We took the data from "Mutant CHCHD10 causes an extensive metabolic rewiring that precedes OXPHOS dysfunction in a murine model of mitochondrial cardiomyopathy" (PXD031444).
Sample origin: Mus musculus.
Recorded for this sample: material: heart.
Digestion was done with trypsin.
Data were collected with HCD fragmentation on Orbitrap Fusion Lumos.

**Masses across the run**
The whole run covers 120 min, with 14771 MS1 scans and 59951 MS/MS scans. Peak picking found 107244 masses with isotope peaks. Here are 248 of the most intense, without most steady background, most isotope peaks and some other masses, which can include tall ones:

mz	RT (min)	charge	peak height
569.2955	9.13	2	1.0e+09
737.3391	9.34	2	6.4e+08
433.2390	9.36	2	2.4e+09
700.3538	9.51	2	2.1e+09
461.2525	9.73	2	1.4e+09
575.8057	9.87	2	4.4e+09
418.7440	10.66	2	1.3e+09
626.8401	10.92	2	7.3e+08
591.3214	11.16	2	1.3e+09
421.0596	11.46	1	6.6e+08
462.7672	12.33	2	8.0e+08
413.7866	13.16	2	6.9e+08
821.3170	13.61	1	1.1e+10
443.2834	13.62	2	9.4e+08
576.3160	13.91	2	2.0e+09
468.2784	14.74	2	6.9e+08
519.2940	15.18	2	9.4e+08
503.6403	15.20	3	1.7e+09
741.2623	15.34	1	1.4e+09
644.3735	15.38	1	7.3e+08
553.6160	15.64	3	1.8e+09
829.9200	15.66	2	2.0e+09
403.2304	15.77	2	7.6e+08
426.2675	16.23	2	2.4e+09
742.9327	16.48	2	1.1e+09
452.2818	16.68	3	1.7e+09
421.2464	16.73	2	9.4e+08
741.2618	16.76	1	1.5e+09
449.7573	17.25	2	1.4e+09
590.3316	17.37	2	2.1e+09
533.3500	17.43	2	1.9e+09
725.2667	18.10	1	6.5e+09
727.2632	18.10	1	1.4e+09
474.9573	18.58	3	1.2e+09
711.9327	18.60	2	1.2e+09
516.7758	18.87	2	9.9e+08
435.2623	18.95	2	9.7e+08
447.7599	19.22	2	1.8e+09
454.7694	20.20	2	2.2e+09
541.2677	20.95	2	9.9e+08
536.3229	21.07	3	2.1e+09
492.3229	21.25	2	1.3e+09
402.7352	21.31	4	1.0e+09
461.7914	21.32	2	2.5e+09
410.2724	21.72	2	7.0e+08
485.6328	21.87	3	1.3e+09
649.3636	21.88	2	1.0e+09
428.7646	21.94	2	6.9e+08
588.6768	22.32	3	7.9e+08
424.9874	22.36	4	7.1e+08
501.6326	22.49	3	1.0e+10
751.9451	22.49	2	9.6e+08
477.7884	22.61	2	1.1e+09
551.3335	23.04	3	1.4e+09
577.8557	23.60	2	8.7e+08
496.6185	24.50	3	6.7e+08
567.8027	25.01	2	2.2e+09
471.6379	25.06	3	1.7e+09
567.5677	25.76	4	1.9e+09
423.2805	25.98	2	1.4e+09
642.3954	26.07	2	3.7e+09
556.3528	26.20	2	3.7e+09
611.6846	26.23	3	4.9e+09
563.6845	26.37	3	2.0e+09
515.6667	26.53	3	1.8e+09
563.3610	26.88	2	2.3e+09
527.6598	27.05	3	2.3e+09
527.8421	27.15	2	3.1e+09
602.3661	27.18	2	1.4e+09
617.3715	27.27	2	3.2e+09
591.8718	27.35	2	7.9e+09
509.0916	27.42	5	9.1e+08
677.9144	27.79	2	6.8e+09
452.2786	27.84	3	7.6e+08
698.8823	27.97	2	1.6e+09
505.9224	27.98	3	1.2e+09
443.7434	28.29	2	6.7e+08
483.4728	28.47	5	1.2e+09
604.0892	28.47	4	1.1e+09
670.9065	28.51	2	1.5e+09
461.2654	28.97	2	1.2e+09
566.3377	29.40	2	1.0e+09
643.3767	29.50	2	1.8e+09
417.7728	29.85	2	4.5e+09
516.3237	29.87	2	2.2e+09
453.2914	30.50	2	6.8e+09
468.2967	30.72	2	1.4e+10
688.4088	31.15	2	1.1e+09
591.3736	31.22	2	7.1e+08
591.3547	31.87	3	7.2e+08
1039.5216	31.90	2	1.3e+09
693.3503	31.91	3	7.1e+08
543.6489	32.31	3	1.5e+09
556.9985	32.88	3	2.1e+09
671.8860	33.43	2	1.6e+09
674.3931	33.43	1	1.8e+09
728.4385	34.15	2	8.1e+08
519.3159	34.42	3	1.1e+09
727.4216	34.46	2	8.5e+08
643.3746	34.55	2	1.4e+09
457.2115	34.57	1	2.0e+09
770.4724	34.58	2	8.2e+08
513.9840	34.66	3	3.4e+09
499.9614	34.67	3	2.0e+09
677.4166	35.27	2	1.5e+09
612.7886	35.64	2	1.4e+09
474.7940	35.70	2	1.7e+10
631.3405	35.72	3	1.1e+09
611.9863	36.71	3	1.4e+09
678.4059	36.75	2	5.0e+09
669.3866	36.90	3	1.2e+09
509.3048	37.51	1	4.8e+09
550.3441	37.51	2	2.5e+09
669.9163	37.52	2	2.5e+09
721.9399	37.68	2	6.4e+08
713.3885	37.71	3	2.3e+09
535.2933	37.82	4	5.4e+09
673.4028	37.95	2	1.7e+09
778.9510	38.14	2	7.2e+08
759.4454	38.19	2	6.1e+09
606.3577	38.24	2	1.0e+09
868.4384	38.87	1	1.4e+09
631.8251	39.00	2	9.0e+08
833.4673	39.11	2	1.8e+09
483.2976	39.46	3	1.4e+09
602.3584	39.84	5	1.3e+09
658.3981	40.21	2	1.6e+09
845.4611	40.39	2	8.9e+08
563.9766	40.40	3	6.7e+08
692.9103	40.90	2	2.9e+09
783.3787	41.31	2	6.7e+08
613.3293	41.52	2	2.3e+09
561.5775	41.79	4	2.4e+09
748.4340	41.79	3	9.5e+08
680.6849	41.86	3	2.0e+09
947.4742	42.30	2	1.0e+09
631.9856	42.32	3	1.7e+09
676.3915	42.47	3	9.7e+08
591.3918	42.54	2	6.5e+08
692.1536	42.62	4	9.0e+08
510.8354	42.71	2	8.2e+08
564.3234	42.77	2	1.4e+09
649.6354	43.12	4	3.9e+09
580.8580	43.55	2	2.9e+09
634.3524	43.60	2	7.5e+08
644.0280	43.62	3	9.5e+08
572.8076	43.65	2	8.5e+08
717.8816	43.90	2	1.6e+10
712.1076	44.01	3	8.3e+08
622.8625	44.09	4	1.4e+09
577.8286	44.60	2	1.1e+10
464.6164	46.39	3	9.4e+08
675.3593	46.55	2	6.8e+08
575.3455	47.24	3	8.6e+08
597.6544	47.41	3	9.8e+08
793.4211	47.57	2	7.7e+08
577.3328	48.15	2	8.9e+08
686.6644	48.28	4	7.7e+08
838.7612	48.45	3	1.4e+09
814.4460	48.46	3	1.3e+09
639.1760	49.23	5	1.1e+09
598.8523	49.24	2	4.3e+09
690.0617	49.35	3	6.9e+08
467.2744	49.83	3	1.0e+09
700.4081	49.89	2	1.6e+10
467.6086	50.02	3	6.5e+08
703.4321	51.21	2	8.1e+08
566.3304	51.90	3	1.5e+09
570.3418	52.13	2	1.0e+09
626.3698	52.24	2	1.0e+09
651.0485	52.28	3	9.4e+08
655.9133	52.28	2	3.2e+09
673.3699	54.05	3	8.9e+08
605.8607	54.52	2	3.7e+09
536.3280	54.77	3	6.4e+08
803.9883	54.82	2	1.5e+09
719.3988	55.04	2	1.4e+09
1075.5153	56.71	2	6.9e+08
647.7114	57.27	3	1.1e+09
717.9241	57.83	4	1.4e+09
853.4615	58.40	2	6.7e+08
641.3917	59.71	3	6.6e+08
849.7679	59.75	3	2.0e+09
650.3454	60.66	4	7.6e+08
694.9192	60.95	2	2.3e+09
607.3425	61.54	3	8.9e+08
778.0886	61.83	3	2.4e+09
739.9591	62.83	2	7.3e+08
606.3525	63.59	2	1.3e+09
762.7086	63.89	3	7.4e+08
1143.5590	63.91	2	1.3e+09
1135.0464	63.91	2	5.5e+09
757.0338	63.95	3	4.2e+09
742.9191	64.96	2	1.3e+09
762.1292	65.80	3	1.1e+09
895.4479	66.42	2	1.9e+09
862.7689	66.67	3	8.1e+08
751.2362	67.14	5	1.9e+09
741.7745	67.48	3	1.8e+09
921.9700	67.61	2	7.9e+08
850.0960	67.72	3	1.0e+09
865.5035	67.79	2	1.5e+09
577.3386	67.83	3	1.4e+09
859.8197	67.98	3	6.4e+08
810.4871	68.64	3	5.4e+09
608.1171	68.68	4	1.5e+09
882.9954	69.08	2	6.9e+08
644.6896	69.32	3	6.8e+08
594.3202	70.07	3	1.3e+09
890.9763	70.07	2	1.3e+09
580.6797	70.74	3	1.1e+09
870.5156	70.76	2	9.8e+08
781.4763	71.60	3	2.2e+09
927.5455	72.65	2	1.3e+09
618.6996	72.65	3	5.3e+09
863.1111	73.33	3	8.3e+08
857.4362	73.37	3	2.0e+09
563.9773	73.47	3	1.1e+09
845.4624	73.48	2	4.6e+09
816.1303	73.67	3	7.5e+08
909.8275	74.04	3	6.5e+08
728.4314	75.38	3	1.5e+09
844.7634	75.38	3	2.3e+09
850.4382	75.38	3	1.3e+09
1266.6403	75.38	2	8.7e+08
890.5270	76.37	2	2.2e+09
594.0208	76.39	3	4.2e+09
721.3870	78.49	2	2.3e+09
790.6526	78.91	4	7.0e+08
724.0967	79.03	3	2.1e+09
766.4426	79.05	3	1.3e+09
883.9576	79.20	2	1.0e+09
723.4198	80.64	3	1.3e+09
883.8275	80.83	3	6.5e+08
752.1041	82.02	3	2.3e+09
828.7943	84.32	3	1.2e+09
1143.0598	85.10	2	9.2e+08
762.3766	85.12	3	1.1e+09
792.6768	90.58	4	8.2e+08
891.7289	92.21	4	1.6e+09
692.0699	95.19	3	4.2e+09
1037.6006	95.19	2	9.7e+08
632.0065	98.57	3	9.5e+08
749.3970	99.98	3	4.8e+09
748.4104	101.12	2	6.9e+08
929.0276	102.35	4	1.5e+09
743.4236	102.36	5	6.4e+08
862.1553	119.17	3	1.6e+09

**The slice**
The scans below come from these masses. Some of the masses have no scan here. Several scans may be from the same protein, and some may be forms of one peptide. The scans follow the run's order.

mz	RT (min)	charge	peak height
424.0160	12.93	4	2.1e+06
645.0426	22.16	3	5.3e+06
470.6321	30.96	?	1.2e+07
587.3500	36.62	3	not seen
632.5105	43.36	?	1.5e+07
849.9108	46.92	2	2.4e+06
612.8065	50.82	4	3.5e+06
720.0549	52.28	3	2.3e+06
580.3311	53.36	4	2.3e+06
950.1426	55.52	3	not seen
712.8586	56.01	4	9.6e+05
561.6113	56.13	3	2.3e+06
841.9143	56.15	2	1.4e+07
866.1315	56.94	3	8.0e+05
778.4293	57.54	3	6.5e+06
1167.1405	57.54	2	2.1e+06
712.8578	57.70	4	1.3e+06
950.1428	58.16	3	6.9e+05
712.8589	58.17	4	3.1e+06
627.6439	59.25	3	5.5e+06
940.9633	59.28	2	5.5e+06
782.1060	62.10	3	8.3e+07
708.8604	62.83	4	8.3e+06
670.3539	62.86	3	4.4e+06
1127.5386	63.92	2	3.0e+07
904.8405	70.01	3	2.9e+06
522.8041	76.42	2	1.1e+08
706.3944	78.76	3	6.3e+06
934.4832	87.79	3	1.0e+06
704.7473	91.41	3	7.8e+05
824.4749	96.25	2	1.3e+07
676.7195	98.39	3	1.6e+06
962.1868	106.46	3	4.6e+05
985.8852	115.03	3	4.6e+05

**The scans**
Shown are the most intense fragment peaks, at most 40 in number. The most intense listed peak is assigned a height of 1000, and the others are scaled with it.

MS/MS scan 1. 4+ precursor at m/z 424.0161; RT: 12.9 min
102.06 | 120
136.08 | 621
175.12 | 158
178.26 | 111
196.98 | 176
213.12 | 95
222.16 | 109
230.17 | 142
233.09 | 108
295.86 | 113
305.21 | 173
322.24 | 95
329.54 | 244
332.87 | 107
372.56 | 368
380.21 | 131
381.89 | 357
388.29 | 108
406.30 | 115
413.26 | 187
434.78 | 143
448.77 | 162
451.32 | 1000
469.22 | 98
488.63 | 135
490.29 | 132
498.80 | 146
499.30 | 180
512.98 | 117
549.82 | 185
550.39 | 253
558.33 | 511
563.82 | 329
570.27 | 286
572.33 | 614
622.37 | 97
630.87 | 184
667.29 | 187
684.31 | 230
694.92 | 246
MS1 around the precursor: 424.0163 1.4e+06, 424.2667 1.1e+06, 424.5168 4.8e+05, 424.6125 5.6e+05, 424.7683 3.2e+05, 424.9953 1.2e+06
Best hit: [TMTpro]-RGRPAATEVK[TMTpro], 60%
Protein: PC4 and SFRS1-interacting protein (Psip1, Q99JF8), if the peptide is right
Peak assignments:
102.06  Imm-E
305.21  cleaved tag
381.89  b8^3
413.26  b5-NH3^2
448.77  b6-NH3^2
451.32  y1
498.80  b7-H2O^2
499.30  b7-NH3^2
550.39  y2
563.82  b8-NH3^2
572.33  b8^2

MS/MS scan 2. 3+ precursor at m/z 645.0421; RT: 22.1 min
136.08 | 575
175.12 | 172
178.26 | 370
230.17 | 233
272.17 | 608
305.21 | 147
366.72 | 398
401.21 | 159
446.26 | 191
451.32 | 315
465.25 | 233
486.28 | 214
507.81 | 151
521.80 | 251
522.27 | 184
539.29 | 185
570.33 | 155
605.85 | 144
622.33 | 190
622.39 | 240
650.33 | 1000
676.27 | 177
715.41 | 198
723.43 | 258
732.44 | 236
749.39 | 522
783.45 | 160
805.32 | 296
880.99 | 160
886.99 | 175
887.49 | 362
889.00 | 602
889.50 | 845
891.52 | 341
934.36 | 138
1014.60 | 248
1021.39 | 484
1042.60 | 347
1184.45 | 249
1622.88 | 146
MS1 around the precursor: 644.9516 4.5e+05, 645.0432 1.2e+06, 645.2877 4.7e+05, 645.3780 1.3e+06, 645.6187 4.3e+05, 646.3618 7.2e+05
Best hit: [TMTpro]-VGRDPAAAPATGNK[TMTpro], 99%
Protein: 2-oxoglutarate dehydrogenase-like, mitochondrial (Ogdhl, B2RXT3)
Peak assignments:
305.21  cleaved tag
366.72  b4^2
446.26  y6^2
451.32  y1
486.28  b7^2
521.80  b8^2
570.33  b9^2
605.85  b10^2
622.39  y3
715.41  b4-NH3
723.43  y4
732.44  b4
891.52  y6
1014.60  a8
1042.60  b8

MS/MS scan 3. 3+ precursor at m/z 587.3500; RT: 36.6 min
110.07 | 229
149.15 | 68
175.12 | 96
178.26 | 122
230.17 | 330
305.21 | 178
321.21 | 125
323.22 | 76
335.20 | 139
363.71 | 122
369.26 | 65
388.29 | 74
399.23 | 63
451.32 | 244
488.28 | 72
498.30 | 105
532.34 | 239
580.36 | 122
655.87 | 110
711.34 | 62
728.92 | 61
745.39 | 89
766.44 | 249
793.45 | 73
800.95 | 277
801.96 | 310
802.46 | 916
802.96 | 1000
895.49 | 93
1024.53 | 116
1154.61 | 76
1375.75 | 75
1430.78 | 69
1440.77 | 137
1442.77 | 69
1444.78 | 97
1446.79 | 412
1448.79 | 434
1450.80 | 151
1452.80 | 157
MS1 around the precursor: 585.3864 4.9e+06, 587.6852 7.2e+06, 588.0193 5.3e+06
Best hit: [TMTpro]-K[TMTpro]EEEGQK[TMTpro], 90%
Protein: PC4 and SFRS1-interacting protein (Psip1, Q99JF8)
Peak assignments:
305.21  cleaved tag
369.26  b1^2
451.32  y1
498.30  b3^2

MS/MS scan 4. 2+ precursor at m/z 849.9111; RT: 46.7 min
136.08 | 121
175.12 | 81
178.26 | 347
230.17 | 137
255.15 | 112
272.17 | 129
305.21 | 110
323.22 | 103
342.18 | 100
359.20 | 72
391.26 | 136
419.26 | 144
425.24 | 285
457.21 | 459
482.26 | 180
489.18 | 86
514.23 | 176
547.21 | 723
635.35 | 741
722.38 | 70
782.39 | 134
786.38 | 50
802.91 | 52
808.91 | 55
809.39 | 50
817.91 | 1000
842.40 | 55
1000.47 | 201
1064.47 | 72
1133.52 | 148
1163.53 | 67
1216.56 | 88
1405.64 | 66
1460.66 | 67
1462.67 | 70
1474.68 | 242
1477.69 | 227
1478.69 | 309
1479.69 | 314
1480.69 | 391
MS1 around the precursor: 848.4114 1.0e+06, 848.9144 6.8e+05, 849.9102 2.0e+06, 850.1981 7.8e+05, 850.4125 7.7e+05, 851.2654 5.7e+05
Best hit: [TMTpro]-NM[Oxidation]GYYDYISPR, 99%
Protein: 2-oxoglutarate dehydrogenase-like, mitochondrial (Ogdhl, B2RXT3)
Peak assignments:
136.08  Imm-Y
175.12  y1
255.15  y2-NH3
272.17  y2
305.21  cleaved tag
342.18  y3-NH3
359.20  y3
391.26  a1
419.26  b1
635.35  y5
722.38  b4-CH4SO
786.38  b4
817.91  p-CH4SO^2
1000.47  b6-CH4SO
1064.47  b6
1133.52  y9
1163.53  b7-CH4SO
1216.56  y10-CH4SO

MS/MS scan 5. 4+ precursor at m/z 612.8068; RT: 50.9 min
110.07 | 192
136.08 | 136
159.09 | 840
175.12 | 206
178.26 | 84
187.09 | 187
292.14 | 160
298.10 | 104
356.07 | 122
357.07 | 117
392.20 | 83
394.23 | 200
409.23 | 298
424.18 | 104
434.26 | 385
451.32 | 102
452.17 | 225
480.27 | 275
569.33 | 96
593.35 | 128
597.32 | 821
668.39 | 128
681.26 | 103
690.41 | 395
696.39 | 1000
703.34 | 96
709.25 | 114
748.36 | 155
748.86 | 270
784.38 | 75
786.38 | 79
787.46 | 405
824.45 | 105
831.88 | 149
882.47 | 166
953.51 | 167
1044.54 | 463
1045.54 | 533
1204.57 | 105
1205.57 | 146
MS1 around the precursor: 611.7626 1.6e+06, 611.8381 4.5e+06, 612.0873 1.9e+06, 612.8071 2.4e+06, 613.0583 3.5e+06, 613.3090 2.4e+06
Best hit: [TMTpro]-EYVWAPGHC[Carbamidomethyl]PC[Carbamidomethyl]PPLAPHR, 99%
Protein: ADAMTS-like 5 (Adamtsl5, D3Z689)
Peak assignments:
110.07  Imm-H
136.08  Imm-Y
159.09  Imm-W
175.12  y1
292.14  PGH internal
298.10  HC[Carbamidomethyl] internal
392.20  y3-NH3
394.23  y7^2
409.23  y3
434.26  b1
452.17  PGHC[Carbamidomethyl] internal
480.27  y4
569.33  a2
593.35  y5
597.32  b2
668.39  a3
690.41  y6
696.39  b3
709.25  PGHC[Carbamidomethyl]PC[Carbamidomethyl] internal
748.36  y13^2
748.86  y13^2 iso1
787.46  y7
882.47  b4
953.51  b5
1044.54  y9
1045.54  y9 iso1
1204.57  y10
1205.57  y10 iso1

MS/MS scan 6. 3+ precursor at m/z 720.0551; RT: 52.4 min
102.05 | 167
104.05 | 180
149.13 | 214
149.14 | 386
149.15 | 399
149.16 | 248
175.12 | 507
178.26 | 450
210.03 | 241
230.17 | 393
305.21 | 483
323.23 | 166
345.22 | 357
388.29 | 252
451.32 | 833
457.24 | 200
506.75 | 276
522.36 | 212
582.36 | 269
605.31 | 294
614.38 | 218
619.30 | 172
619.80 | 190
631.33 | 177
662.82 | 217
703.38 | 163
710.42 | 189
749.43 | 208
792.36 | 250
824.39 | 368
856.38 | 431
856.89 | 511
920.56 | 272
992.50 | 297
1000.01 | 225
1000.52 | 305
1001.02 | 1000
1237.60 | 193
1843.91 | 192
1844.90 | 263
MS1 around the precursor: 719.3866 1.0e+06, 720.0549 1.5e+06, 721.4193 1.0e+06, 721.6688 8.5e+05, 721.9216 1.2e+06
Best hit: [TMTpro]-C[Carbamidomethyl]DRFEPQPLQMK[TMTpro] selected as M+1, 85%
Protein: Stabilin-1 (Stab1, Q8R4Y4)
Peak assignments:
102.05  Imm-E
104.05  Imm-M
305.21  cleaved tag
451.32  y1
506.75  b5^2
582.36  y2
619.30  b7^2
619.80  b7^2 iso1
710.42  y3
920.56  y5
1237.60  b7

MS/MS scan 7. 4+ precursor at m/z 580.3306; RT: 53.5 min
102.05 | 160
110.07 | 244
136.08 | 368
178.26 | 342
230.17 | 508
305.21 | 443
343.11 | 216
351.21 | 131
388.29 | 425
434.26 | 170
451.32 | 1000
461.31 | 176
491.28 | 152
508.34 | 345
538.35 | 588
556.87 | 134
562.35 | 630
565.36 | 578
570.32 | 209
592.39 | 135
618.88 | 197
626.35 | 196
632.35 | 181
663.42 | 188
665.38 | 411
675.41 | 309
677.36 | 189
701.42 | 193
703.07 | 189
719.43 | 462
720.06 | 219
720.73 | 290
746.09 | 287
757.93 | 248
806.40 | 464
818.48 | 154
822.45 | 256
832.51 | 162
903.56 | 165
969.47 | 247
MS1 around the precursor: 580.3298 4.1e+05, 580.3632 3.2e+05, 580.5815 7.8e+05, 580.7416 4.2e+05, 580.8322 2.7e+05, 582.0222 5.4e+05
Best hit: [TMTpro]-EGWEYLK[TMTpro]EHSK[TMTpro], 99%
Protein: MICOS complex subunit MIC13 (Micos13, Q8R404)
Peak assignments:
102.05  Imm-E
110.07  Imm-H
136.08  Imm-Y
305.21  cleaved tag
434.26  b1
451.32  y1
491.28  b2
538.35  y2
618.88  y5^2
675.41  y3
677.36  b3
757.93  b7^2
806.40  b4
822.45  b8^2
969.47  b5

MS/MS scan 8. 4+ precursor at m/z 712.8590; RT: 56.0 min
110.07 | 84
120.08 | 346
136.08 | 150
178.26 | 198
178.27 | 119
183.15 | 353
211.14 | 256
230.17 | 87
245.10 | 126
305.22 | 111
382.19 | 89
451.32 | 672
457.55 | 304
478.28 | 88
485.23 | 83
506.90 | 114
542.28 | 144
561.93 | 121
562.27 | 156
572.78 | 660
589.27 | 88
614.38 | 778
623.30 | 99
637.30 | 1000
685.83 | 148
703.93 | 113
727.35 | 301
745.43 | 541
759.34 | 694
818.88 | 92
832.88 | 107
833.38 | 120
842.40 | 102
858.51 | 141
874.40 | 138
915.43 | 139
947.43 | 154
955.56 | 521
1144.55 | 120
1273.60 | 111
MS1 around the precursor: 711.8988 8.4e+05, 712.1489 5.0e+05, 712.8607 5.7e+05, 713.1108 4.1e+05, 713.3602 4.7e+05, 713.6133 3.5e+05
Best hit: [TMTpro]-RGHNEMDEPM[Oxidation]FTQPLMYK[TMTpro], 99%
Protein: 2-oxoglutarate dehydrogenase-like, mitochondrial (Ogdhl, B2RXT3)
Peak assignments:
110.07  Imm-H
120.08  Imm-F
136.08  Imm-Y
183.15  PL-CO internal
211.14  PL internal
245.10  PM[Oxidation] internal
305.22  cleaved tag
382.19  b7^3
451.32  y1
457.55  b9^3
478.28  y5^2
572.78  b7^2
589.27  b12^3
614.38  y2
637.30  b8^2
685.83  b9^2
745.43  y3
759.34  b10^2
832.88  b11^2
833.38  b11^2 iso1
858.51  y4
874.40  b12-H2O^2
947.43  b13^2
955.56  y5
1144.55  b7
1273.60  b8

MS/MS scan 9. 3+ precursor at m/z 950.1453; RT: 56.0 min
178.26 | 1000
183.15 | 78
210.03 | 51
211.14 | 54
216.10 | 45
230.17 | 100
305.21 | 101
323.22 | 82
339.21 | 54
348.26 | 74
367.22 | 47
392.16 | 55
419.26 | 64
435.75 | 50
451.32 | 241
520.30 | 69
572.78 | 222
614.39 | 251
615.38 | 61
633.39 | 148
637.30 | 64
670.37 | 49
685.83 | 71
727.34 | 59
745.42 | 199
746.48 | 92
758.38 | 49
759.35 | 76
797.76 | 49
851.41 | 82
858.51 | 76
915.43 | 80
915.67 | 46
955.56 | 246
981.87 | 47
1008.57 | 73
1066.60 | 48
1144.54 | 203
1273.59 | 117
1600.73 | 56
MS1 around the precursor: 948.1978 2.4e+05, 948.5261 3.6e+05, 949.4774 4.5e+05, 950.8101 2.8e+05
Same neutral mass as scan 8, at another charge and at about the same time. Recurring here: scan 8's b8^2, b9^2, b10^2, y1, y2, y3, y4 and y5.
Best hit: [TMTpro]-RGHNEMDEPM[Oxidation]FTQPLMYK[TMTpro], 99%
Protein: 2-oxoglutarate dehydrogenase-like, mitochondrial (Ogdhl, B2RXT3)
Peak assignments:
305.21  cleaved tag
339.21  QPL internal
392.16  PM[Oxidation]F internal
451.32  y1
572.78  b7^2
614.39  y2
637.30  b8^2
685.83  b9^2
745.42  y3
759.35  b10^2
858.51  y4
955.56  y5
1066.60  y6-NH3
1144.54  b7
1273.59  b8

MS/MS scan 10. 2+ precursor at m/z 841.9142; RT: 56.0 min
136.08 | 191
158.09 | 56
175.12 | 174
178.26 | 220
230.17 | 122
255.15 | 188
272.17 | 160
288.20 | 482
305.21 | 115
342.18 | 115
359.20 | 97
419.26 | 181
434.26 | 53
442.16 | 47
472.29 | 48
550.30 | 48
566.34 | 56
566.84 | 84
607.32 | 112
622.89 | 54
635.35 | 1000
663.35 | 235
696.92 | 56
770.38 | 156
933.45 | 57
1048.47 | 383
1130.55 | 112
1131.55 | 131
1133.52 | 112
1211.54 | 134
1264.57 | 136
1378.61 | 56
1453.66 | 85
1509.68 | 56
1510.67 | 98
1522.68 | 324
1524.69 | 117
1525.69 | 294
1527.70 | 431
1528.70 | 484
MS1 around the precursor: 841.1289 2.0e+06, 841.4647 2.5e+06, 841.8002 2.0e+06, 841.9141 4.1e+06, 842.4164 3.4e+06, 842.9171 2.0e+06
Against scan 4, this peptide measures about 15.99 Da lighter. Recurring here: scan 4's b1, y1, y2, y3, y5 and y9. Moved by the same mass: scan 4's b4 to 770.38, b6 to 1048.47.
Best hit: [TMTpro]-NMGYYDYISPR, 99%
Protein: 2-oxoglutarate dehydrogenase-like, mitochondrial (Ogdhl, B2RXT3)
Peak assignments:
136.08  Imm-Y
158.09  y1-NH3
175.12  y1
255.15  y2-NH3
272.17  y2
305.21  cleaved tag
342.18  y3-NH3
359.20  y3
419.26  b1
442.16  YYD internal
472.29  y4
550.30  b2
607.32  b3
635.35  y5
770.38  b4
933.45  b5
1048.47  b6
1133.52  y9
1211.54  b7
1264.57  y10

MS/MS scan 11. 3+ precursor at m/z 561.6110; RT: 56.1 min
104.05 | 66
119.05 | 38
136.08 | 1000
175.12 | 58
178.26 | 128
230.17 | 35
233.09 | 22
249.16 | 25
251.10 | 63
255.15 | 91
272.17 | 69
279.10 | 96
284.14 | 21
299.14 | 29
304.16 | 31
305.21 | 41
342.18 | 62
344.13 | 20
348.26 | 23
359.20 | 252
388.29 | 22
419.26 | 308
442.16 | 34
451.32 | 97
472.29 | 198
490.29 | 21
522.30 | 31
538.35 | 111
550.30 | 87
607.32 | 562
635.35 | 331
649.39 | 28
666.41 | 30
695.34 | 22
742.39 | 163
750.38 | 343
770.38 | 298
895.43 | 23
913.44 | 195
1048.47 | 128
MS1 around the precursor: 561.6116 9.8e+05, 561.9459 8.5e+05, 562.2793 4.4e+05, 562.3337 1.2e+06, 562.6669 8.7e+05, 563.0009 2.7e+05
The same neutral mass as scan 10, in a different charge state and at about the same time. The peaks in common include that scan's b3, b4, b6, y1, y2, y3, y4 and y5.
Best hit: [TMTpro]-NMGYYDYISPR, 99%
Protein: 2-oxoglutarate dehydrogenase-like, mitochondrial (Ogdhl, B2RXT3)
Peak assignments:
104.05  Imm-M
136.08  Imm-Y
175.12  y1
251.10  YD-CO internal
255.15  y2-NH3
272.17  y2
279.10  YD internal
305.21  cleaved tag
342.18  y3-NH3
359.20  y3
419.26  b1
442.16  YYD internal
472.29  y4
522.30  a2
550.30  b2
607.32  b3
635.35  y5
742.39  a4
750.38  y6
770.38  b4
895.43  y7-H2O
913.44  y7
1048.47  b6

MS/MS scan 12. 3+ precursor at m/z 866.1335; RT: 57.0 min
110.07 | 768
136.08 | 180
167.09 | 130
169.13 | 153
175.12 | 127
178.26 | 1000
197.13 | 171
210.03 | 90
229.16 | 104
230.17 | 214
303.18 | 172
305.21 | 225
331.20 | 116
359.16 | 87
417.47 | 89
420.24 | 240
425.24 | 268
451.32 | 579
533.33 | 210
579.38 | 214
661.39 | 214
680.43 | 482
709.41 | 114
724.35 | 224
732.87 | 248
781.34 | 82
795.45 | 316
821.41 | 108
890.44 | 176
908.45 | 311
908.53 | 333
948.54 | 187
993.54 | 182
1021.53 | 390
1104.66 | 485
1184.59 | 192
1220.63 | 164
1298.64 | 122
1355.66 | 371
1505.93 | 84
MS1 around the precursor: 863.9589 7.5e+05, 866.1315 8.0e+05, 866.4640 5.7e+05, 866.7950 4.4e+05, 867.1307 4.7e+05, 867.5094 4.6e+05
Best hit: [TMTpro]-DLQC[Carbamidomethyl]SLYNGHPVLDTQK[TMTpro], 90%
Protein: ADAMTS-like 5 (Adamtsl5, D3Z689)
Peak assignments:
110.07  Imm-H
136.08  Imm-Y
169.13  PV-CO internal
197.13  PV internal
305.21  cleaved tag
420.24  b1
425.24  PVLD internal
451.32  y1
533.33  b2
579.38  y2
661.39  b3
680.43  y3
795.45  y4
821.41  b4
890.44  b5-H2O
908.45  b5
908.53  y5
993.54  a6
1021.53  b6
1104.66  y7
1184.59  b7
1298.64  b8
1355.66  b9

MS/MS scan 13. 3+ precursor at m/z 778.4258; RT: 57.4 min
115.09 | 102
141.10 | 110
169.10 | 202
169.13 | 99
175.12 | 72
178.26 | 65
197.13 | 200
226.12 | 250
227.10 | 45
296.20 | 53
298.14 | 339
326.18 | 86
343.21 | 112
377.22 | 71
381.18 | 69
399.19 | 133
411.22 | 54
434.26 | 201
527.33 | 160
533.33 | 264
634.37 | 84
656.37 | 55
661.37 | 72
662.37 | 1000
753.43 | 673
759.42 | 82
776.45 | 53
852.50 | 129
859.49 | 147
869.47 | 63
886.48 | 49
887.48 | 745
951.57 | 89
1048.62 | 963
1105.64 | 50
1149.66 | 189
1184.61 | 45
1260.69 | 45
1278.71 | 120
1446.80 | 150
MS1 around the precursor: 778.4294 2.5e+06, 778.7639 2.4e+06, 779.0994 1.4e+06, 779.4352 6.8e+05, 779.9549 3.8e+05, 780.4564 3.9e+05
Best hit: [TMTpro]-EVEPQPAETPVVPEAIPAR, 99%
Protein: ADAMTS-like 5 (Adamtsl5, D3Z689)
Peak assignments:
141.10  PA-CO internal
169.10  PA internal
169.13  PV-CO internal
175.12  y1
197.13  PV internal
226.12  PQ internal
227.10  EP internal
296.20  PVV internal
298.14  PAE internal
326.18  y3-NH3
343.21  y3
377.22  y7^2
399.19  PAET internal
411.22  PEAI internal
434.26  b1
527.33  y5
533.33  b2
634.37  a3
656.37  y6
662.37  b3
753.43  y7
759.42  b4
852.50  y8
859.49  a5
869.47  b5-H2O
887.48  b5
951.57  y9
1048.62  y10
1149.66  y11
1184.61  b8
1260.69  y12-H2O
1278.71  y12
1446.80  y14

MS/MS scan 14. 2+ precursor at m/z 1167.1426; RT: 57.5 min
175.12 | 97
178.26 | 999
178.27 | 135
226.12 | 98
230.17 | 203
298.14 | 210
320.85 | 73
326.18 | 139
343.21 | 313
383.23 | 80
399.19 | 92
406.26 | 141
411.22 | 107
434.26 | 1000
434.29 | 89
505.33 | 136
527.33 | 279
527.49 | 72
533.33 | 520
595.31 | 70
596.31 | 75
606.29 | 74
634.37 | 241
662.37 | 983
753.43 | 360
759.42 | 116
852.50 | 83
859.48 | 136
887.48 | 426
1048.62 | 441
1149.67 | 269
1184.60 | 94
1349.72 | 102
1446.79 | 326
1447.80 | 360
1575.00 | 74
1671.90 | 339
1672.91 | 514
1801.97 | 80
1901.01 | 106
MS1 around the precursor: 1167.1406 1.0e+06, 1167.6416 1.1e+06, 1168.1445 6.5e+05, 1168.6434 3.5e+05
The same neutral mass as scan 13, in a different charge state and at about the same time. The peaks in common include scan 13's y1, y3, y5, y7, y8, y10, y11 and y14.
Best hit: [TMTpro]-EVEPQPAETPVVPEAIPAR, 99%
Protein: ADAMTS-like 5 (Adamtsl5, D3Z689)
Peak assignments:
175.12  y1
226.12  PQ internal
298.14  PAE internal
326.18  y3-NH3
343.21  y3
399.19  PAET internal
406.26  a1
411.22  PEAI internal
434.26  b1
505.33  a2
527.33  y5
533.33  b2
595.31  PAETPV internal
634.37  a3
662.37  b3
753.43  y7
759.42  b4
852.50  y8
859.48  a5
887.48  b5
1048.62  y10
1149.67  y11
1184.60  b8
1446.79  y14
1447.80  y14 iso1
1671.90  y16
1672.91  y16 iso1

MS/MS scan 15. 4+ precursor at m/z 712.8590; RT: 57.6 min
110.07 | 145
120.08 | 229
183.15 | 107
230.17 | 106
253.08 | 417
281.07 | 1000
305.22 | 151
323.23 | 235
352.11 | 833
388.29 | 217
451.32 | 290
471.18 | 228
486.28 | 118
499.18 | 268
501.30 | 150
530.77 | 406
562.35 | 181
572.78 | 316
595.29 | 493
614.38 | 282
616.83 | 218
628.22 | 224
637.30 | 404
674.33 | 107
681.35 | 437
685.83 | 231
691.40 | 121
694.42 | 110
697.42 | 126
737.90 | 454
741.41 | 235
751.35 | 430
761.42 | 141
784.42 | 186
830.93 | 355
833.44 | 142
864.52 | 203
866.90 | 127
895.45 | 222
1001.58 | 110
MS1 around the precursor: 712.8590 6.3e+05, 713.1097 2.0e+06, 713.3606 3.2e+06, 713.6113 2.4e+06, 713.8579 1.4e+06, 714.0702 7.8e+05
Same precursor as scan 8, but 2 min later. A modification may sit on another residue here, which would move the fragments between the two sites. Recurring here: scan 8's b7^2, b8^2, b9^2, y1 and y2.
Best hit: [TMTpro]-RGHNEMDEPMFTQPLM[Oxidation]YK[TMTpro], 90%
Protein: 2-oxoglutarate dehydrogenase-like, mitochondrial (Ogdhl, B2RXT3)
Peak assignments:
110.07  Imm-H
120.08  Imm-F
305.22  cleaved tag
451.32  y1
486.28  y5^2
572.78  b7^2
614.38  y2
637.30  b8^2
685.83  b9^2
697.42  y3-CH4SO
751.35  b10^2
761.42  y3
866.90  b12-NH3^2

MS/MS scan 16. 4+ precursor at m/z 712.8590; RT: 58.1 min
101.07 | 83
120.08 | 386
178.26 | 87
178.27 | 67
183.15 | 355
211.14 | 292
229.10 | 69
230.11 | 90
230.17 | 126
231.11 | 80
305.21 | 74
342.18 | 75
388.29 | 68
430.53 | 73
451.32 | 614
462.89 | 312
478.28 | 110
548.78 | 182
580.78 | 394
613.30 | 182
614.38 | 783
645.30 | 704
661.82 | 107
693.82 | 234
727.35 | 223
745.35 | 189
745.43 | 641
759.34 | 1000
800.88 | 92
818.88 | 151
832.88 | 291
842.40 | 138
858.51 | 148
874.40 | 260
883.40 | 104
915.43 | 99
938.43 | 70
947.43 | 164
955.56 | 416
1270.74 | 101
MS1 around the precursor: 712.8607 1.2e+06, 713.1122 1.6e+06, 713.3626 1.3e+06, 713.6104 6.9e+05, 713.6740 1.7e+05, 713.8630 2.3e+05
Same precursor as scan 8, but 2 min later. A modification may sit on another residue here, which would move the fragments between the two sites. The peaks in common include that scan's b11^2, b13^2, y1, y2, y3, y4, y5 and y5^2.
Best hit: [TMTpro]-RGHNEM[Oxidation]DEPMFTQPLMYK[TMTpro], 99%
Protein: 2-oxoglutarate dehydrogenase-like, mitochondrial (Ogdhl, B2RXT3)
Peak assignments:
101.07  Imm-Q
120.08  Imm-F
183.15  PL-CO internal
211.14  PL internal
229.10  PM internal
230.11  TQ internal
305.21  cleaved tag
342.18  PLM internal
430.53  b8^3
451.32  y1
462.89  b9^3
478.28  y5^2
580.78  b7^2
614.38  y2
645.30  b8^2
693.82  b9^2
745.43  y3
759.34  b10^2
832.88  b11^2
858.51  y4
874.40  b12-H2O^2
883.40  b12^2
938.43  b13-H2O^2
947.43  b13^2
955.56  y5

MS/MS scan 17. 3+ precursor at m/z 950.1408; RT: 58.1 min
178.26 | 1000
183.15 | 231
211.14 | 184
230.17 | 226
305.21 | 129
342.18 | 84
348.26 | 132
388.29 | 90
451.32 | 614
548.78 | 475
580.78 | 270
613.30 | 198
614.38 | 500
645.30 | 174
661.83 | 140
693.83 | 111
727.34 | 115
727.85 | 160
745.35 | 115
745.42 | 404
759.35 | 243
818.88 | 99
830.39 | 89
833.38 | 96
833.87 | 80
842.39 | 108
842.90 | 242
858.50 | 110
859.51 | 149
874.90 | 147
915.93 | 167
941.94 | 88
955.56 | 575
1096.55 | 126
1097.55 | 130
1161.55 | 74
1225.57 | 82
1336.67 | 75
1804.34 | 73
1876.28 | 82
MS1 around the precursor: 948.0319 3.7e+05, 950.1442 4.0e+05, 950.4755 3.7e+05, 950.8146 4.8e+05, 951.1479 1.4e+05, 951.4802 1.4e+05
Same neutral mass as scan 8, at another charge, but 2 min later. A modification may sit on another residue here, which would move the fragments between the two sites. The peaks in common include scan 8's b10^2, y1, y2, y3, y4 and y5.
Best hit: [TMTpro]-RGHNEM[Oxidation]DEPMFTQPLMYK[TMTpro], 99%
Protein: 2-oxoglutarate dehydrogenase-like, mitochondrial (Ogdhl, B2RXT3)
Peak assignments:
305.21  cleaved tag
342.18  PLM internal
451.32  y1
580.78  b7^2
614.38  y2
645.30  b8^2
693.83  b9^2
745.42  y3
759.35  b10^2
858.50  y4
874.90  b12-NH3^2
955.56  y5
1096.55  b7-CH4SO
1097.55  b7-CH4SO iso1

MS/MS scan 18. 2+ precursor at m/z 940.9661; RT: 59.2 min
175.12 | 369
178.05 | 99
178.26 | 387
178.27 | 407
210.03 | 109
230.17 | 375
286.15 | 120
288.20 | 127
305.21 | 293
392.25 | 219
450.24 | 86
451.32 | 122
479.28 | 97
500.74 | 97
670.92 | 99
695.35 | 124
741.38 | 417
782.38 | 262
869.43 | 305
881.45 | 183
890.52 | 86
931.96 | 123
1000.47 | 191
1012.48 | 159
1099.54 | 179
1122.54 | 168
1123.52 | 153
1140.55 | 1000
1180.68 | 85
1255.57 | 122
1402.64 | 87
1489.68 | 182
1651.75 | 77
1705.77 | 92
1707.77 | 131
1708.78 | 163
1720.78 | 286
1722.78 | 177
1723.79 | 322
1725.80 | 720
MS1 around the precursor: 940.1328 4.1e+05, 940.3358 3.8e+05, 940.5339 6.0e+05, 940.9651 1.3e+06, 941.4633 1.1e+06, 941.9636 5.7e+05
Best hit: [TMTpro]-SSFDQMVSGTSFQR, 99%
Protein: 2-oxoglutarate dehydrogenase-like, mitochondrial (Ogdhl, B2RXT3)
Peak assignments:
175.12  y1
286.15  y2-NH3
305.21  cleaved tag
392.25  b1
450.24  y3
479.28  b2
695.35  y6
741.38  b4
782.38  y7
869.43  b5
881.45  y8
931.96  p-H2O^2
1000.47  b6
1012.48  y9
1099.54  b7
1122.54  y10-H2O
1123.52  y10-NH3
1140.55  y10
1255.57  y11
1402.64  y12
1489.68  y13

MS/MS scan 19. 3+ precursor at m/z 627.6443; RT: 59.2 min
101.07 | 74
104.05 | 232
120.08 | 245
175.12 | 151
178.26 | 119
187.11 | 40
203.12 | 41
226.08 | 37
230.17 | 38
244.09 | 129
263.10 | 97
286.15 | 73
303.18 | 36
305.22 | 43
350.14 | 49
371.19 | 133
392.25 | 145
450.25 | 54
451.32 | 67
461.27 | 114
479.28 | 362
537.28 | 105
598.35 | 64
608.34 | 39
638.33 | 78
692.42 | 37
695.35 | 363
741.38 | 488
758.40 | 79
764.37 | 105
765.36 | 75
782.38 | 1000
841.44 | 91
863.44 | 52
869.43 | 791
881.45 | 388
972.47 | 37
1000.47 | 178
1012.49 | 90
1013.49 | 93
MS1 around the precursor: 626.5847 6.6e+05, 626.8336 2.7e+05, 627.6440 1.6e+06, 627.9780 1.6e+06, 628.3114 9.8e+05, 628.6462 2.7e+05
The same neutral mass as scan 18, in a different charge state and at about the same time. Recurring here: that scan's b5, b6, y1, y3, y6, y7, y8 and y9.
Best hit: [TMTpro]-SSFDQMVSGTSFQR, 99%
Protein: 2-oxoglutarate dehydrogenase-like, mitochondrial (Ogdhl, B2RXT3)
Peak assignments:
101.07  Imm-Q
104.05  Imm-M
120.08  Imm-F
175.12  y1
187.11  VS internal
244.09  DQ internal
263.10  FD internal
286.15  y2-NH3
303.18  y2
305.22  cleaved tag
350.14  SFD internal
392.25  b1
450.25  y3
461.27  b2-H2O
479.28  b2
537.28  y4
598.35  a3
608.34  b3-H2O
638.33  y5
695.35  y6
741.38  b4
764.37  y7-H2O
782.38  y7
841.44  a5
863.44  y8-H2O
869.43  b5
881.45  y8
972.47  a6
1000.47  b6
1012.49  y9
1013.49  y9 iso1

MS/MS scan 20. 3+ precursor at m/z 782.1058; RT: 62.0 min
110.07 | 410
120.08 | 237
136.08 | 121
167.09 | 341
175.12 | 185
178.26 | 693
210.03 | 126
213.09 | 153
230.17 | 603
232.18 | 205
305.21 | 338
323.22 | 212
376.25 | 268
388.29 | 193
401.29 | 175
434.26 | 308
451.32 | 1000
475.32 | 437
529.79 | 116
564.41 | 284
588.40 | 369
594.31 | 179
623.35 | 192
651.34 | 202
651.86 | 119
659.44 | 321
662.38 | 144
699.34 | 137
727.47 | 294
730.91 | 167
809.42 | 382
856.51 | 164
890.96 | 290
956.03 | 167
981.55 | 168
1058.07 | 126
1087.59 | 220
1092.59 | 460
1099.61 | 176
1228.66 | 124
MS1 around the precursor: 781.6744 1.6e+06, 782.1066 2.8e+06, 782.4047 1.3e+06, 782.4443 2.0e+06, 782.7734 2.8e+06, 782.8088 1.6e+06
Best hit: [TMTpro]-EYSK[TMTpro]EGWEYLK[TMTpro], 99%
Protein: MICOS complex subunit MIC13 (Micos13, Q8R404)
Peak assignments:
136.08  Imm-Y
305.21  cleaved tag
434.26  b1
451.32  y1
564.41  y2
623.35  b5^2
727.47  y3
809.42  b8^2
856.51  y4
890.96  b9^2
956.03  y10^2
1099.61  y6
1228.66  y7

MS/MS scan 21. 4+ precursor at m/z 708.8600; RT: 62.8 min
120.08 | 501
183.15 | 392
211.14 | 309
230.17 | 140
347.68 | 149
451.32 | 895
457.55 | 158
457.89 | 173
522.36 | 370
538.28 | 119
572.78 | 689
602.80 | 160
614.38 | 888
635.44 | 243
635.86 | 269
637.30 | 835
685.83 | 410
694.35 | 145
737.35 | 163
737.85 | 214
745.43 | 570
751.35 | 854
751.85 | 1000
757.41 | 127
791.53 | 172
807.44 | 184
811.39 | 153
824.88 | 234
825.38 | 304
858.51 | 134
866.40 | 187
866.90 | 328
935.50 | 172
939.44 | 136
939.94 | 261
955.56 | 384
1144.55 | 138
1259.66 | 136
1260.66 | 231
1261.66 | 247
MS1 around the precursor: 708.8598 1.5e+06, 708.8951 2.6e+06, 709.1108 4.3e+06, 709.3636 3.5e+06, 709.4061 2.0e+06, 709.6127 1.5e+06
Relative to scan 17, the neutral mass is about 15.99 Da lighter. The peaks in common include scan 17's y1, y2, y3, y4 and y5. Moved by the same mass, divided by the ion's charge: that scan's b7^2 to 572.78, b8^2 to 637.30, b9^2 to 685.83, b10^2 to 751.35.
Best hit: [TMTpro]-RGHNEMDEPMFTQPLMYK[TMTpro], 99%
Protein: 2-oxoglutarate dehydrogenase-like, mitochondrial (Ogdhl, B2RXT3)
Peak assignments:
120.08  Imm-F
183.15  PL-CO internal
211.14  PL internal
451.32  y1
457.55  b9^3
457.89  b9^3 iso1
572.78  b7^2
614.38  y2
637.30  b8^2
685.83  b9^2
745.43  y3
751.35  b10^2
751.85  b10^2 iso1
824.88  b11^2
825.38  b11^2 iso1
858.51  y4
866.40  b12-H2O^2
866.90  b12-H2O^2 iso1
939.44  b13^2
939.94  b13^2 iso1
955.56  y5
1144.55  b7

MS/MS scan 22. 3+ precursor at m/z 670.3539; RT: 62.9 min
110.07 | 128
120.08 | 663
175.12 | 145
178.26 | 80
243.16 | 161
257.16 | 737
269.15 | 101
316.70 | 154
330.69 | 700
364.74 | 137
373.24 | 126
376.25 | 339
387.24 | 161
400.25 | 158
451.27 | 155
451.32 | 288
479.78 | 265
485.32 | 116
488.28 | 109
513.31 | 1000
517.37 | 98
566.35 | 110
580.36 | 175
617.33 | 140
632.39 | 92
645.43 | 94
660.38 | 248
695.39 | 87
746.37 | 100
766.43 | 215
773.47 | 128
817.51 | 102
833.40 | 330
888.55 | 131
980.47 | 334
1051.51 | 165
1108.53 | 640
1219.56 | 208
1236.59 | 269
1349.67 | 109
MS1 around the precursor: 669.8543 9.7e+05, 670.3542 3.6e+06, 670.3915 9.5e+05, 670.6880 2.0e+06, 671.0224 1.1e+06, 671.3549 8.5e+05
Best hit: [TMTpro]-AHFLQGAFSEEELAR, 99%
Protein: Stabilin-1 (Stab1, Q8R4Y4)
Peak assignments:
110.07  Imm-H
120.08  Imm-F
175.12  y1
257.16  b2^2
330.69  b3^2
376.25  b1
387.24  b4^2
451.27  b5^2
479.78  b6^2
485.32  a2
488.28  y4
513.31  b2
617.33  y5
632.39  a3
660.38  b3
746.37  y6
773.47  b4
833.40  y7
980.47  y8
1051.51  y9
1108.53  y10
1219.56  y11-NH3
1236.59  y11
1349.67  y12

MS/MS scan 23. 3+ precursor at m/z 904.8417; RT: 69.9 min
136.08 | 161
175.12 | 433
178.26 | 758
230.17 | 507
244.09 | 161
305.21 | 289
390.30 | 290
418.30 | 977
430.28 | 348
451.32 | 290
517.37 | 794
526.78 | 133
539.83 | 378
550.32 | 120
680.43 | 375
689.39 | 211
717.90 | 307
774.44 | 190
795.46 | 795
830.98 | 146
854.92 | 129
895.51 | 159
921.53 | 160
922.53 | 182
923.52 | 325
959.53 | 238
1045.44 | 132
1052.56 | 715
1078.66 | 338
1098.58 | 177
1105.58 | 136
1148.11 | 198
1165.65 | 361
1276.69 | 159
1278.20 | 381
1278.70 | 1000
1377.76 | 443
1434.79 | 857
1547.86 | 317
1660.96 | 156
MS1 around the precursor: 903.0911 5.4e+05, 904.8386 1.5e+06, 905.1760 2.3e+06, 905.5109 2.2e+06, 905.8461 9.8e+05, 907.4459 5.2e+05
Best hit: [TMTpro]-LVYDQELLGPSDK[TMTpro]SEAALR, 99%
Protein: MICOS complex subunit MIC13 (Micos13, Q8R404)
Peak assignments:
136.08  Imm-Y
175.12  y1
244.09  DQ internal
305.21  cleaved tag
390.30  a1
418.30  b1
430.28  y4
517.37  b2
539.83  y7^2
680.43  b3
689.39  y10^2
717.90  y11^2
774.44  y12^2
795.46  b4
830.98  y13^2
923.52  b5
959.53  y15^2
1052.56  b6
1078.66  y7
1098.58  y17^2
1148.11  y18^2
1165.65  b7
1377.76  y10
1434.79  y11
1547.86  y12
1660.96  y13

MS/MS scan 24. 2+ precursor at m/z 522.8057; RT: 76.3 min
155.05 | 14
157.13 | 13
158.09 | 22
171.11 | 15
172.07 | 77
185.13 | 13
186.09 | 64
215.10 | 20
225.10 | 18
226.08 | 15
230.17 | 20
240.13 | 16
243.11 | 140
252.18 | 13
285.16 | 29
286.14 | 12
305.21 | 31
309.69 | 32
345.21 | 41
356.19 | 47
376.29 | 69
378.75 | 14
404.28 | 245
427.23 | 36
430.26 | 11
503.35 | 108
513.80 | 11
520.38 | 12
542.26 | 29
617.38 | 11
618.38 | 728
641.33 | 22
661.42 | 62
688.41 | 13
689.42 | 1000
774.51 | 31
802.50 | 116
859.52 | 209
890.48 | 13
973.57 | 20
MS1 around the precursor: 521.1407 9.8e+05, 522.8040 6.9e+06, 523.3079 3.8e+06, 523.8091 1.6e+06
Best hit: ANVAHTK[TMTpro], 65%
Protein: Ubiquitin carboxyl-terminal hydrolase 9X (Usp9x, P70398), if the peptide is right
Peak assignments:
158.09  a2
171.11  VA internal
186.09  b2
285.16  b3
356.19  b4
430.26  y5^2
513.80  p-H2O^2
689.42  y3
859.52  y5
973.57  y6

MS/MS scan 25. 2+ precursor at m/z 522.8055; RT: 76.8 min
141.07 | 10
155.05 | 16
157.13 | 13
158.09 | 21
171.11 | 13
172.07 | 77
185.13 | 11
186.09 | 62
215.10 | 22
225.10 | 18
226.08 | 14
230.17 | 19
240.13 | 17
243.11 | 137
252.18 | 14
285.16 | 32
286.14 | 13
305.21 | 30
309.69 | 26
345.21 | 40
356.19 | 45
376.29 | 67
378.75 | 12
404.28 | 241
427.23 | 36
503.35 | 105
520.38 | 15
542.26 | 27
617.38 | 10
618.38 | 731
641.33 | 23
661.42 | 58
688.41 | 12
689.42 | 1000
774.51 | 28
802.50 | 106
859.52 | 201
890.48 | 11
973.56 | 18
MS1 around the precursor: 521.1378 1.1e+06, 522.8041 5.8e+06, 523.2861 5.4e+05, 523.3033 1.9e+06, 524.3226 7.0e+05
Best hit: ANVAHTK[TMTpro], 65%
Protein: Ubiquitin carboxyl-terminal hydrolase 9X (Usp9x, P70398), if the peptide is right
Peak assignments:
158.09  a2
171.11  VA internal
186.09  b2
285.16  b3
305.21  cleaved tag
356.19  b4
689.42  y3
859.52  y5
973.56  y6

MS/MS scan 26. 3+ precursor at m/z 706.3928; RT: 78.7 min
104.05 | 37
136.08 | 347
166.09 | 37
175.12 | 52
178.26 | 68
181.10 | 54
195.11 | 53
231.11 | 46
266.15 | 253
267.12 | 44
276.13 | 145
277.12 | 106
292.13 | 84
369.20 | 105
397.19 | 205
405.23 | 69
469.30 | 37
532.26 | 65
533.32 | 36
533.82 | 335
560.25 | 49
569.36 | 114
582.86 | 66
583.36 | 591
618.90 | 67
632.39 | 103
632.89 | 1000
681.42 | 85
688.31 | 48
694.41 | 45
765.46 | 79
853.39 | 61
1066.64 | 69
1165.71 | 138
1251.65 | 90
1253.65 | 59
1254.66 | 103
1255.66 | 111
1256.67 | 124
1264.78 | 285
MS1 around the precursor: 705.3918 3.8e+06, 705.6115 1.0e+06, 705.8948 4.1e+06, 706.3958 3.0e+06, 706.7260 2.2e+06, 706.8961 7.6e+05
Best hit: [TMTpro]-K[TMTpro]AEEVVPPAMYQF, 99%
Protein: MICOS complex subunit MIC13 (Micos13, Q8R404)
Peak assignments:
104.05  Imm-M
136.08  Imm-Y
166.09  y1
195.11  PP internal
266.15  PPA internal
276.13  y2-H2O
277.12  y2-NH3
292.13  YQ internal
397.19  PPAM internal
469.30  b3^2
533.82  b4^2
560.25  PPAMY internal
583.36  b5^2
632.89  b6^2
681.42  b7^2
688.31  PPAMYQ internal
765.46  b9^2
853.39  y7
1066.64  b4
1165.71  b5
1264.78  b6

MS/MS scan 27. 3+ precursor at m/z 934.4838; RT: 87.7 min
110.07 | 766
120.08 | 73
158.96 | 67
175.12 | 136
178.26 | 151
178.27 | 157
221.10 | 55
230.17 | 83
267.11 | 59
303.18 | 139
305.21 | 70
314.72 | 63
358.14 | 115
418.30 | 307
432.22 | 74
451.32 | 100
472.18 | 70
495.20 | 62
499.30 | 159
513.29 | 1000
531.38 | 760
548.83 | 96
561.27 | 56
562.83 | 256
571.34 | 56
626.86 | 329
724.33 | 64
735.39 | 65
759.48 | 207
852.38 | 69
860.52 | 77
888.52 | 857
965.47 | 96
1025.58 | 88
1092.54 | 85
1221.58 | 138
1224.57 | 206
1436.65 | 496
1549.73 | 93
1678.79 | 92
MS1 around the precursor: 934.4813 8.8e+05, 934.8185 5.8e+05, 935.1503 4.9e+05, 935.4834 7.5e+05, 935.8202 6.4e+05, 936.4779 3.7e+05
Best hit: [TMTpro]-LIPMEHVQLPDC[Carbamidomethyl]VLQYEEQR, 99%
Protein: Caytaxin (Atcay, Q8BHE3)
Peak assignments:
110.07  Imm-H
175.12  y1
267.11  EH internal
303.18  y2
305.21  cleaved tag
358.14  PME internal
418.30  b1
432.22  y3
472.18  PDC[Carbamidomethyl]V internal
495.20  PMEH internal
513.29  b6^2
531.38  b2
561.27  y4
562.83  b7^2
626.86  b8^2
724.33  y5
759.48  b4
852.38  y6
860.52  a5
888.52  b5
965.47  y7
1025.58  b6
1224.57  y9
1436.65  y11
1549.73  y12

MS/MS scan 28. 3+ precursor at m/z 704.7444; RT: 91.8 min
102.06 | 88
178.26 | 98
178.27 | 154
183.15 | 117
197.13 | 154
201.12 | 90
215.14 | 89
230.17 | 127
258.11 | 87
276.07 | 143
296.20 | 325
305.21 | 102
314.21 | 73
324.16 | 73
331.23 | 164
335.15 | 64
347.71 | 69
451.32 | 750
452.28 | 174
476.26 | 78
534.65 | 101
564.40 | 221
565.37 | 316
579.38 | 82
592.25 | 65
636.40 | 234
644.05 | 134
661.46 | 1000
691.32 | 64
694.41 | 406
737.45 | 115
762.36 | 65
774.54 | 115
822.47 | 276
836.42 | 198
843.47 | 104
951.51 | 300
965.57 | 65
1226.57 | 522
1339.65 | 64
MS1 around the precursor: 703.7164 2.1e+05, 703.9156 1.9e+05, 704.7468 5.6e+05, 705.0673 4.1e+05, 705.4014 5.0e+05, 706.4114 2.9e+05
Best hit: LTVLPPELGNLDLTGQK[TMTpro], 99%
Protein: Ras suppressor protein 1 (Rsu1, Q01730)
Peak assignments:
102.06  Imm-E
197.13  b2-H2O
215.14  b2
296.20  b3-H2O
305.21  cleaved tag
314.21  b3
324.16  PPE internal
451.32  y1
579.38  y2
636.40  y3
737.45  y4
843.47  y13^2
965.57  y6

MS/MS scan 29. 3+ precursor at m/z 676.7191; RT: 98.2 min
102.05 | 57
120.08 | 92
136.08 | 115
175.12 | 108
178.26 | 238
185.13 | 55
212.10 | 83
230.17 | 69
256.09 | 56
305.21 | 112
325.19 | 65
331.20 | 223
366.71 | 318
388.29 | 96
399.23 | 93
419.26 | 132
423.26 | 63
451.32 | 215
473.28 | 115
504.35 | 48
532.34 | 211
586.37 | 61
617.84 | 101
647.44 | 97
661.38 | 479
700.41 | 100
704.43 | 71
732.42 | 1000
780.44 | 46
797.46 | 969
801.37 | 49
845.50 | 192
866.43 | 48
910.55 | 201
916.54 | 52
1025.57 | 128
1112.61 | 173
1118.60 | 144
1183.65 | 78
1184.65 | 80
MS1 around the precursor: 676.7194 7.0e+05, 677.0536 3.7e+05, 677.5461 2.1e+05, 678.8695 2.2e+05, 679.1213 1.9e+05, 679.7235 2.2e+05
Best hit: [TMTpro]-NIEALASDLPNLGQLR, 99%
Protein: Stabilin-1 (Stab1, Q8R4Y4)
Peak assignments:
102.05  Imm-E
175.12  y1
185.13  AL internal
212.10  PN internal
305.21  cleaved tag
325.19  LPN internal
399.23  y7^2
419.26  b1
473.28  y4
504.35  a2
532.34  b2
586.37  y5
661.38  b3
700.41  y6
704.43  a4
732.42  b4
780.44  y7-NH3
797.46  y7
845.50  b5
910.55  y8
916.54  b6
1025.57  y9
1112.61  y10
1118.60  b8
1183.65  y11
1184.65  y11 iso1

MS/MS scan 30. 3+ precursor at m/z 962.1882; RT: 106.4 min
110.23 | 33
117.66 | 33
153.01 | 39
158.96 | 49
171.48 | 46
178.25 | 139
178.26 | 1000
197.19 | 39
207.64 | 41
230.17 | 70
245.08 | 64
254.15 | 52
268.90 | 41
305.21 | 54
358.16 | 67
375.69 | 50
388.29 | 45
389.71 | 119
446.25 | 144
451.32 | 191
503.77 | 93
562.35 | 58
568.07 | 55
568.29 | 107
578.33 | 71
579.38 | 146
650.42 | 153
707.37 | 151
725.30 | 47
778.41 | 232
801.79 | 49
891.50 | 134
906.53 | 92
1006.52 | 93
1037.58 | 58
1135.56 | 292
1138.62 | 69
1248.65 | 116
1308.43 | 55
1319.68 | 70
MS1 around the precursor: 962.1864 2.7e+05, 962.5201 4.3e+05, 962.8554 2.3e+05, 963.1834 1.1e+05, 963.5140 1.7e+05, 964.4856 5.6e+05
Best hit: [TMTpro]-C[Carbamidomethyl]IEALDELASLQVTMQQAQK[TMTpro], 99%
Protein: PC4 and SFRS1-interacting protein (Psip1, Q99JF8)
Peak assignments:
245.08  DE internal
305.21  cleaved tag
358.16  LDE internal
451.32  y1
562.35  y2-NH3
578.33  b2
579.38  y2
650.42  y3
707.37  b3
778.41  b4
891.50  b5
906.53  y5
1006.52  b6
1037.58  y6
1135.56  b7
1138.62  y7
1248.65  b8
1319.68  b9

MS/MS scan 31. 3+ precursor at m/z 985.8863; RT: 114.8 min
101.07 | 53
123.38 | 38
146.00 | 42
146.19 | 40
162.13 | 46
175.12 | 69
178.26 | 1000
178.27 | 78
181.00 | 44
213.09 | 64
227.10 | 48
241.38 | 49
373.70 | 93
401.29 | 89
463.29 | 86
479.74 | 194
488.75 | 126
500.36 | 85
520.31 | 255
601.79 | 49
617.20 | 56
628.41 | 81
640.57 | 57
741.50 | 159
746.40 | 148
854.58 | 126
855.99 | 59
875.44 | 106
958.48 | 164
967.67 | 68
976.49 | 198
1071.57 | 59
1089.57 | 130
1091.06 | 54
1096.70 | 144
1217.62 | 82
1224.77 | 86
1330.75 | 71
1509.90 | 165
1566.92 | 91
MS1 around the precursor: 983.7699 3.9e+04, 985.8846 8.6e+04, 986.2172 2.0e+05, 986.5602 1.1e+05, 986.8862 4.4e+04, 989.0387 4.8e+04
Best hit: [TMTpro]-SAGPEETLQATGPTSQELLLQVLLR, 99%
Protein: ADAMTS-like 5 (Adamtsl5, D3Z689)
Peak assignments:
101.07  Imm-Q
175.12  y1
227.10  PE internal
401.29  y3
463.29  b2
500.36  y4
520.31  b3
628.41  y5
741.50  y6
746.40  b5
854.58  y7
875.44  b6
958.48  b7-H2O
967.67  y8
976.49  b7
1071.57  b8-H2O
1089.57  b8
1096.70  y9
1217.62  b9
1224.77  y10
1509.90  y13
1566.92  y14

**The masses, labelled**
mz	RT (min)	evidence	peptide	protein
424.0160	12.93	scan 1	[TMTpro]-RGRPAATEVK[TMTpro] (uncertain)	Psip1, if the peptide is right
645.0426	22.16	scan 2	[TMTpro]-VGRDPAAAPATGNK[TMTpro]	Ogdhl
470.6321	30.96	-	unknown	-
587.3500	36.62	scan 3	[TMTpro]-K[TMTpro]EEEGQK[TMTpro]	Psip1
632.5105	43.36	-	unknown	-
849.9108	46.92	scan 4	[TMTpro]-NM[Oxidation]GYYDYISPR	Ogdhl
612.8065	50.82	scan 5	[TMTpro]-EYVWAPGHC[Carbamidomethyl]PC[Carbamidomethyl]PPLAPHR	Adamtsl5
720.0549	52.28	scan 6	[TMTpro]-C[Carbamidomethyl]DRFEPQPLQMK[TMTpro] selected as M+1	Stab1
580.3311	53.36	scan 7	[TMTpro]-EGWEYLK[TMTpro]EHSK[TMTpro]	Micos13
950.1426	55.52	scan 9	[TMTpro]-RGHNEMDEPM[Oxidation]FTQPLMYK[TMTpro]	Ogdhl
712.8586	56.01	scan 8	[TMTpro]-RGHNEMDEPM[Oxidation]FTQPLMYK[TMTpro]	Ogdhl
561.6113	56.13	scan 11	[TMTpro]-NMGYYDYISPR	Ogdhl
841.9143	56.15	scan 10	[TMTpro]-NMGYYDYISPR	Ogdhl
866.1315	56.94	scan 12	[TMTpro]-DLQC[Carbamidomethyl]SLYNGHPVLDTQK[TMTpro]	Adamtsl5
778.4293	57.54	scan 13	[TMTpro]-EVEPQPAETPVVPEAIPAR	Adamtsl5
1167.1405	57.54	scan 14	[TMTpro]-EVEPQPAETPVVPEAIPAR	Adamtsl5
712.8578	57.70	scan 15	[TMTpro]-RGHNEMDEPMFTQPLM[Oxidation]YK[TMTpro]	Ogdhl
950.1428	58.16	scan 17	[TMTpro]-RGHNEM[Oxidation]DEPMFTQPLMYK[TMTpro]	Ogdhl
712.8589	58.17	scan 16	[TMTpro]-RGHNEM[Oxidation]DEPMFTQPLMYK[TMTpro]	Ogdhl
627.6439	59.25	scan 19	[TMTpro]-SSFDQMVSGTSFQR	Ogdhl
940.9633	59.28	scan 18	[TMTpro]-SSFDQMVSGTSFQR	Ogdhl
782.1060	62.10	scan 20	[TMTpro]-EYSK[TMTpro]EGWEYLK[TMTpro]	Micos13
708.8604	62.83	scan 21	[TMTpro]-RGHNEMDEPMFTQPLMYK[TMTpro]	Ogdhl
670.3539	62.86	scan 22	[TMTpro]-AHFLQGAFSEEELAR	Stab1
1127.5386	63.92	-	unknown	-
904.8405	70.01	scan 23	[TMTpro]-LVYDQELLGPSDK[TMTpro]SEAALR	Micos13
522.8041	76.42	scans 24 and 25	ANVAHTK[TMTpro] (uncertain)	Usp9x, if the peptide is right
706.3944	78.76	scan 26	[TMTpro]-K[TMTpro]AEEVVPPAMYQF	Micos13
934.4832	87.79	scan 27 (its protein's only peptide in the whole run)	[TMTpro]-LIPMEHVQLPDC[Carbamidomethyl]VLQYEEQR	Atcay (rests on one peptide)
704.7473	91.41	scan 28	LTVLPPELGNLDLTGQK[TMTpro]	Rsu1
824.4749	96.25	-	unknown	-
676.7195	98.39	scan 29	[TMTpro]-NIEALASDLPNLGQLR	Stab1
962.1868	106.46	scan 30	[TMTpro]-C[Carbamidomethyl]IEALDELASLQVTMQQAQK[TMTpro]	Psip1
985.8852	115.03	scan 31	[TMTpro]-SAGPEETLQATGPTSQELLLQVLLR	Adamtsl5

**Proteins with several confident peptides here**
- Scans 2, 4, 8, 9, 10, 11, 15, 16, 17, 18, 19 and 21: 4 peptides of 2-oxoglutarate dehydrogenase-like, mitochondrial (Ogdhl, B2RXT3). These scans cover residues 498-515, 856-869, 948-958 and 972-985 of its 1010 residues.
- Scans 3 and 30: 2 peptides of PC4 and SFRS1-interacting protein (Psip1, Q99JF8). These scans cover residues 232-238 and 371-390 of its 528 residues. Scan 1 may belong here too.
- Scans 5, 12, 13, 14 and 31: 4 peptides of ADAMTS-like 5 (Adamtsl5, D3Z689). These scans cover residues 106-122, 275-299, 337-355 and 421-438 of its 485 residues.
- Scans 6, 22 and 29: 3 peptides of Stabilin-1 (Stab1, Q8R4Y4). These scans cover residues 1055-1069, 1803-1818 and 1874-1885 of its 2571 residues.
- Scans 7, 20, 23 and 26: 4 peptides of MICOS complex subunit MIC13 (Micos13, Q8R404). These scans cover residues 24-55 and 105-119 of its 119 residues.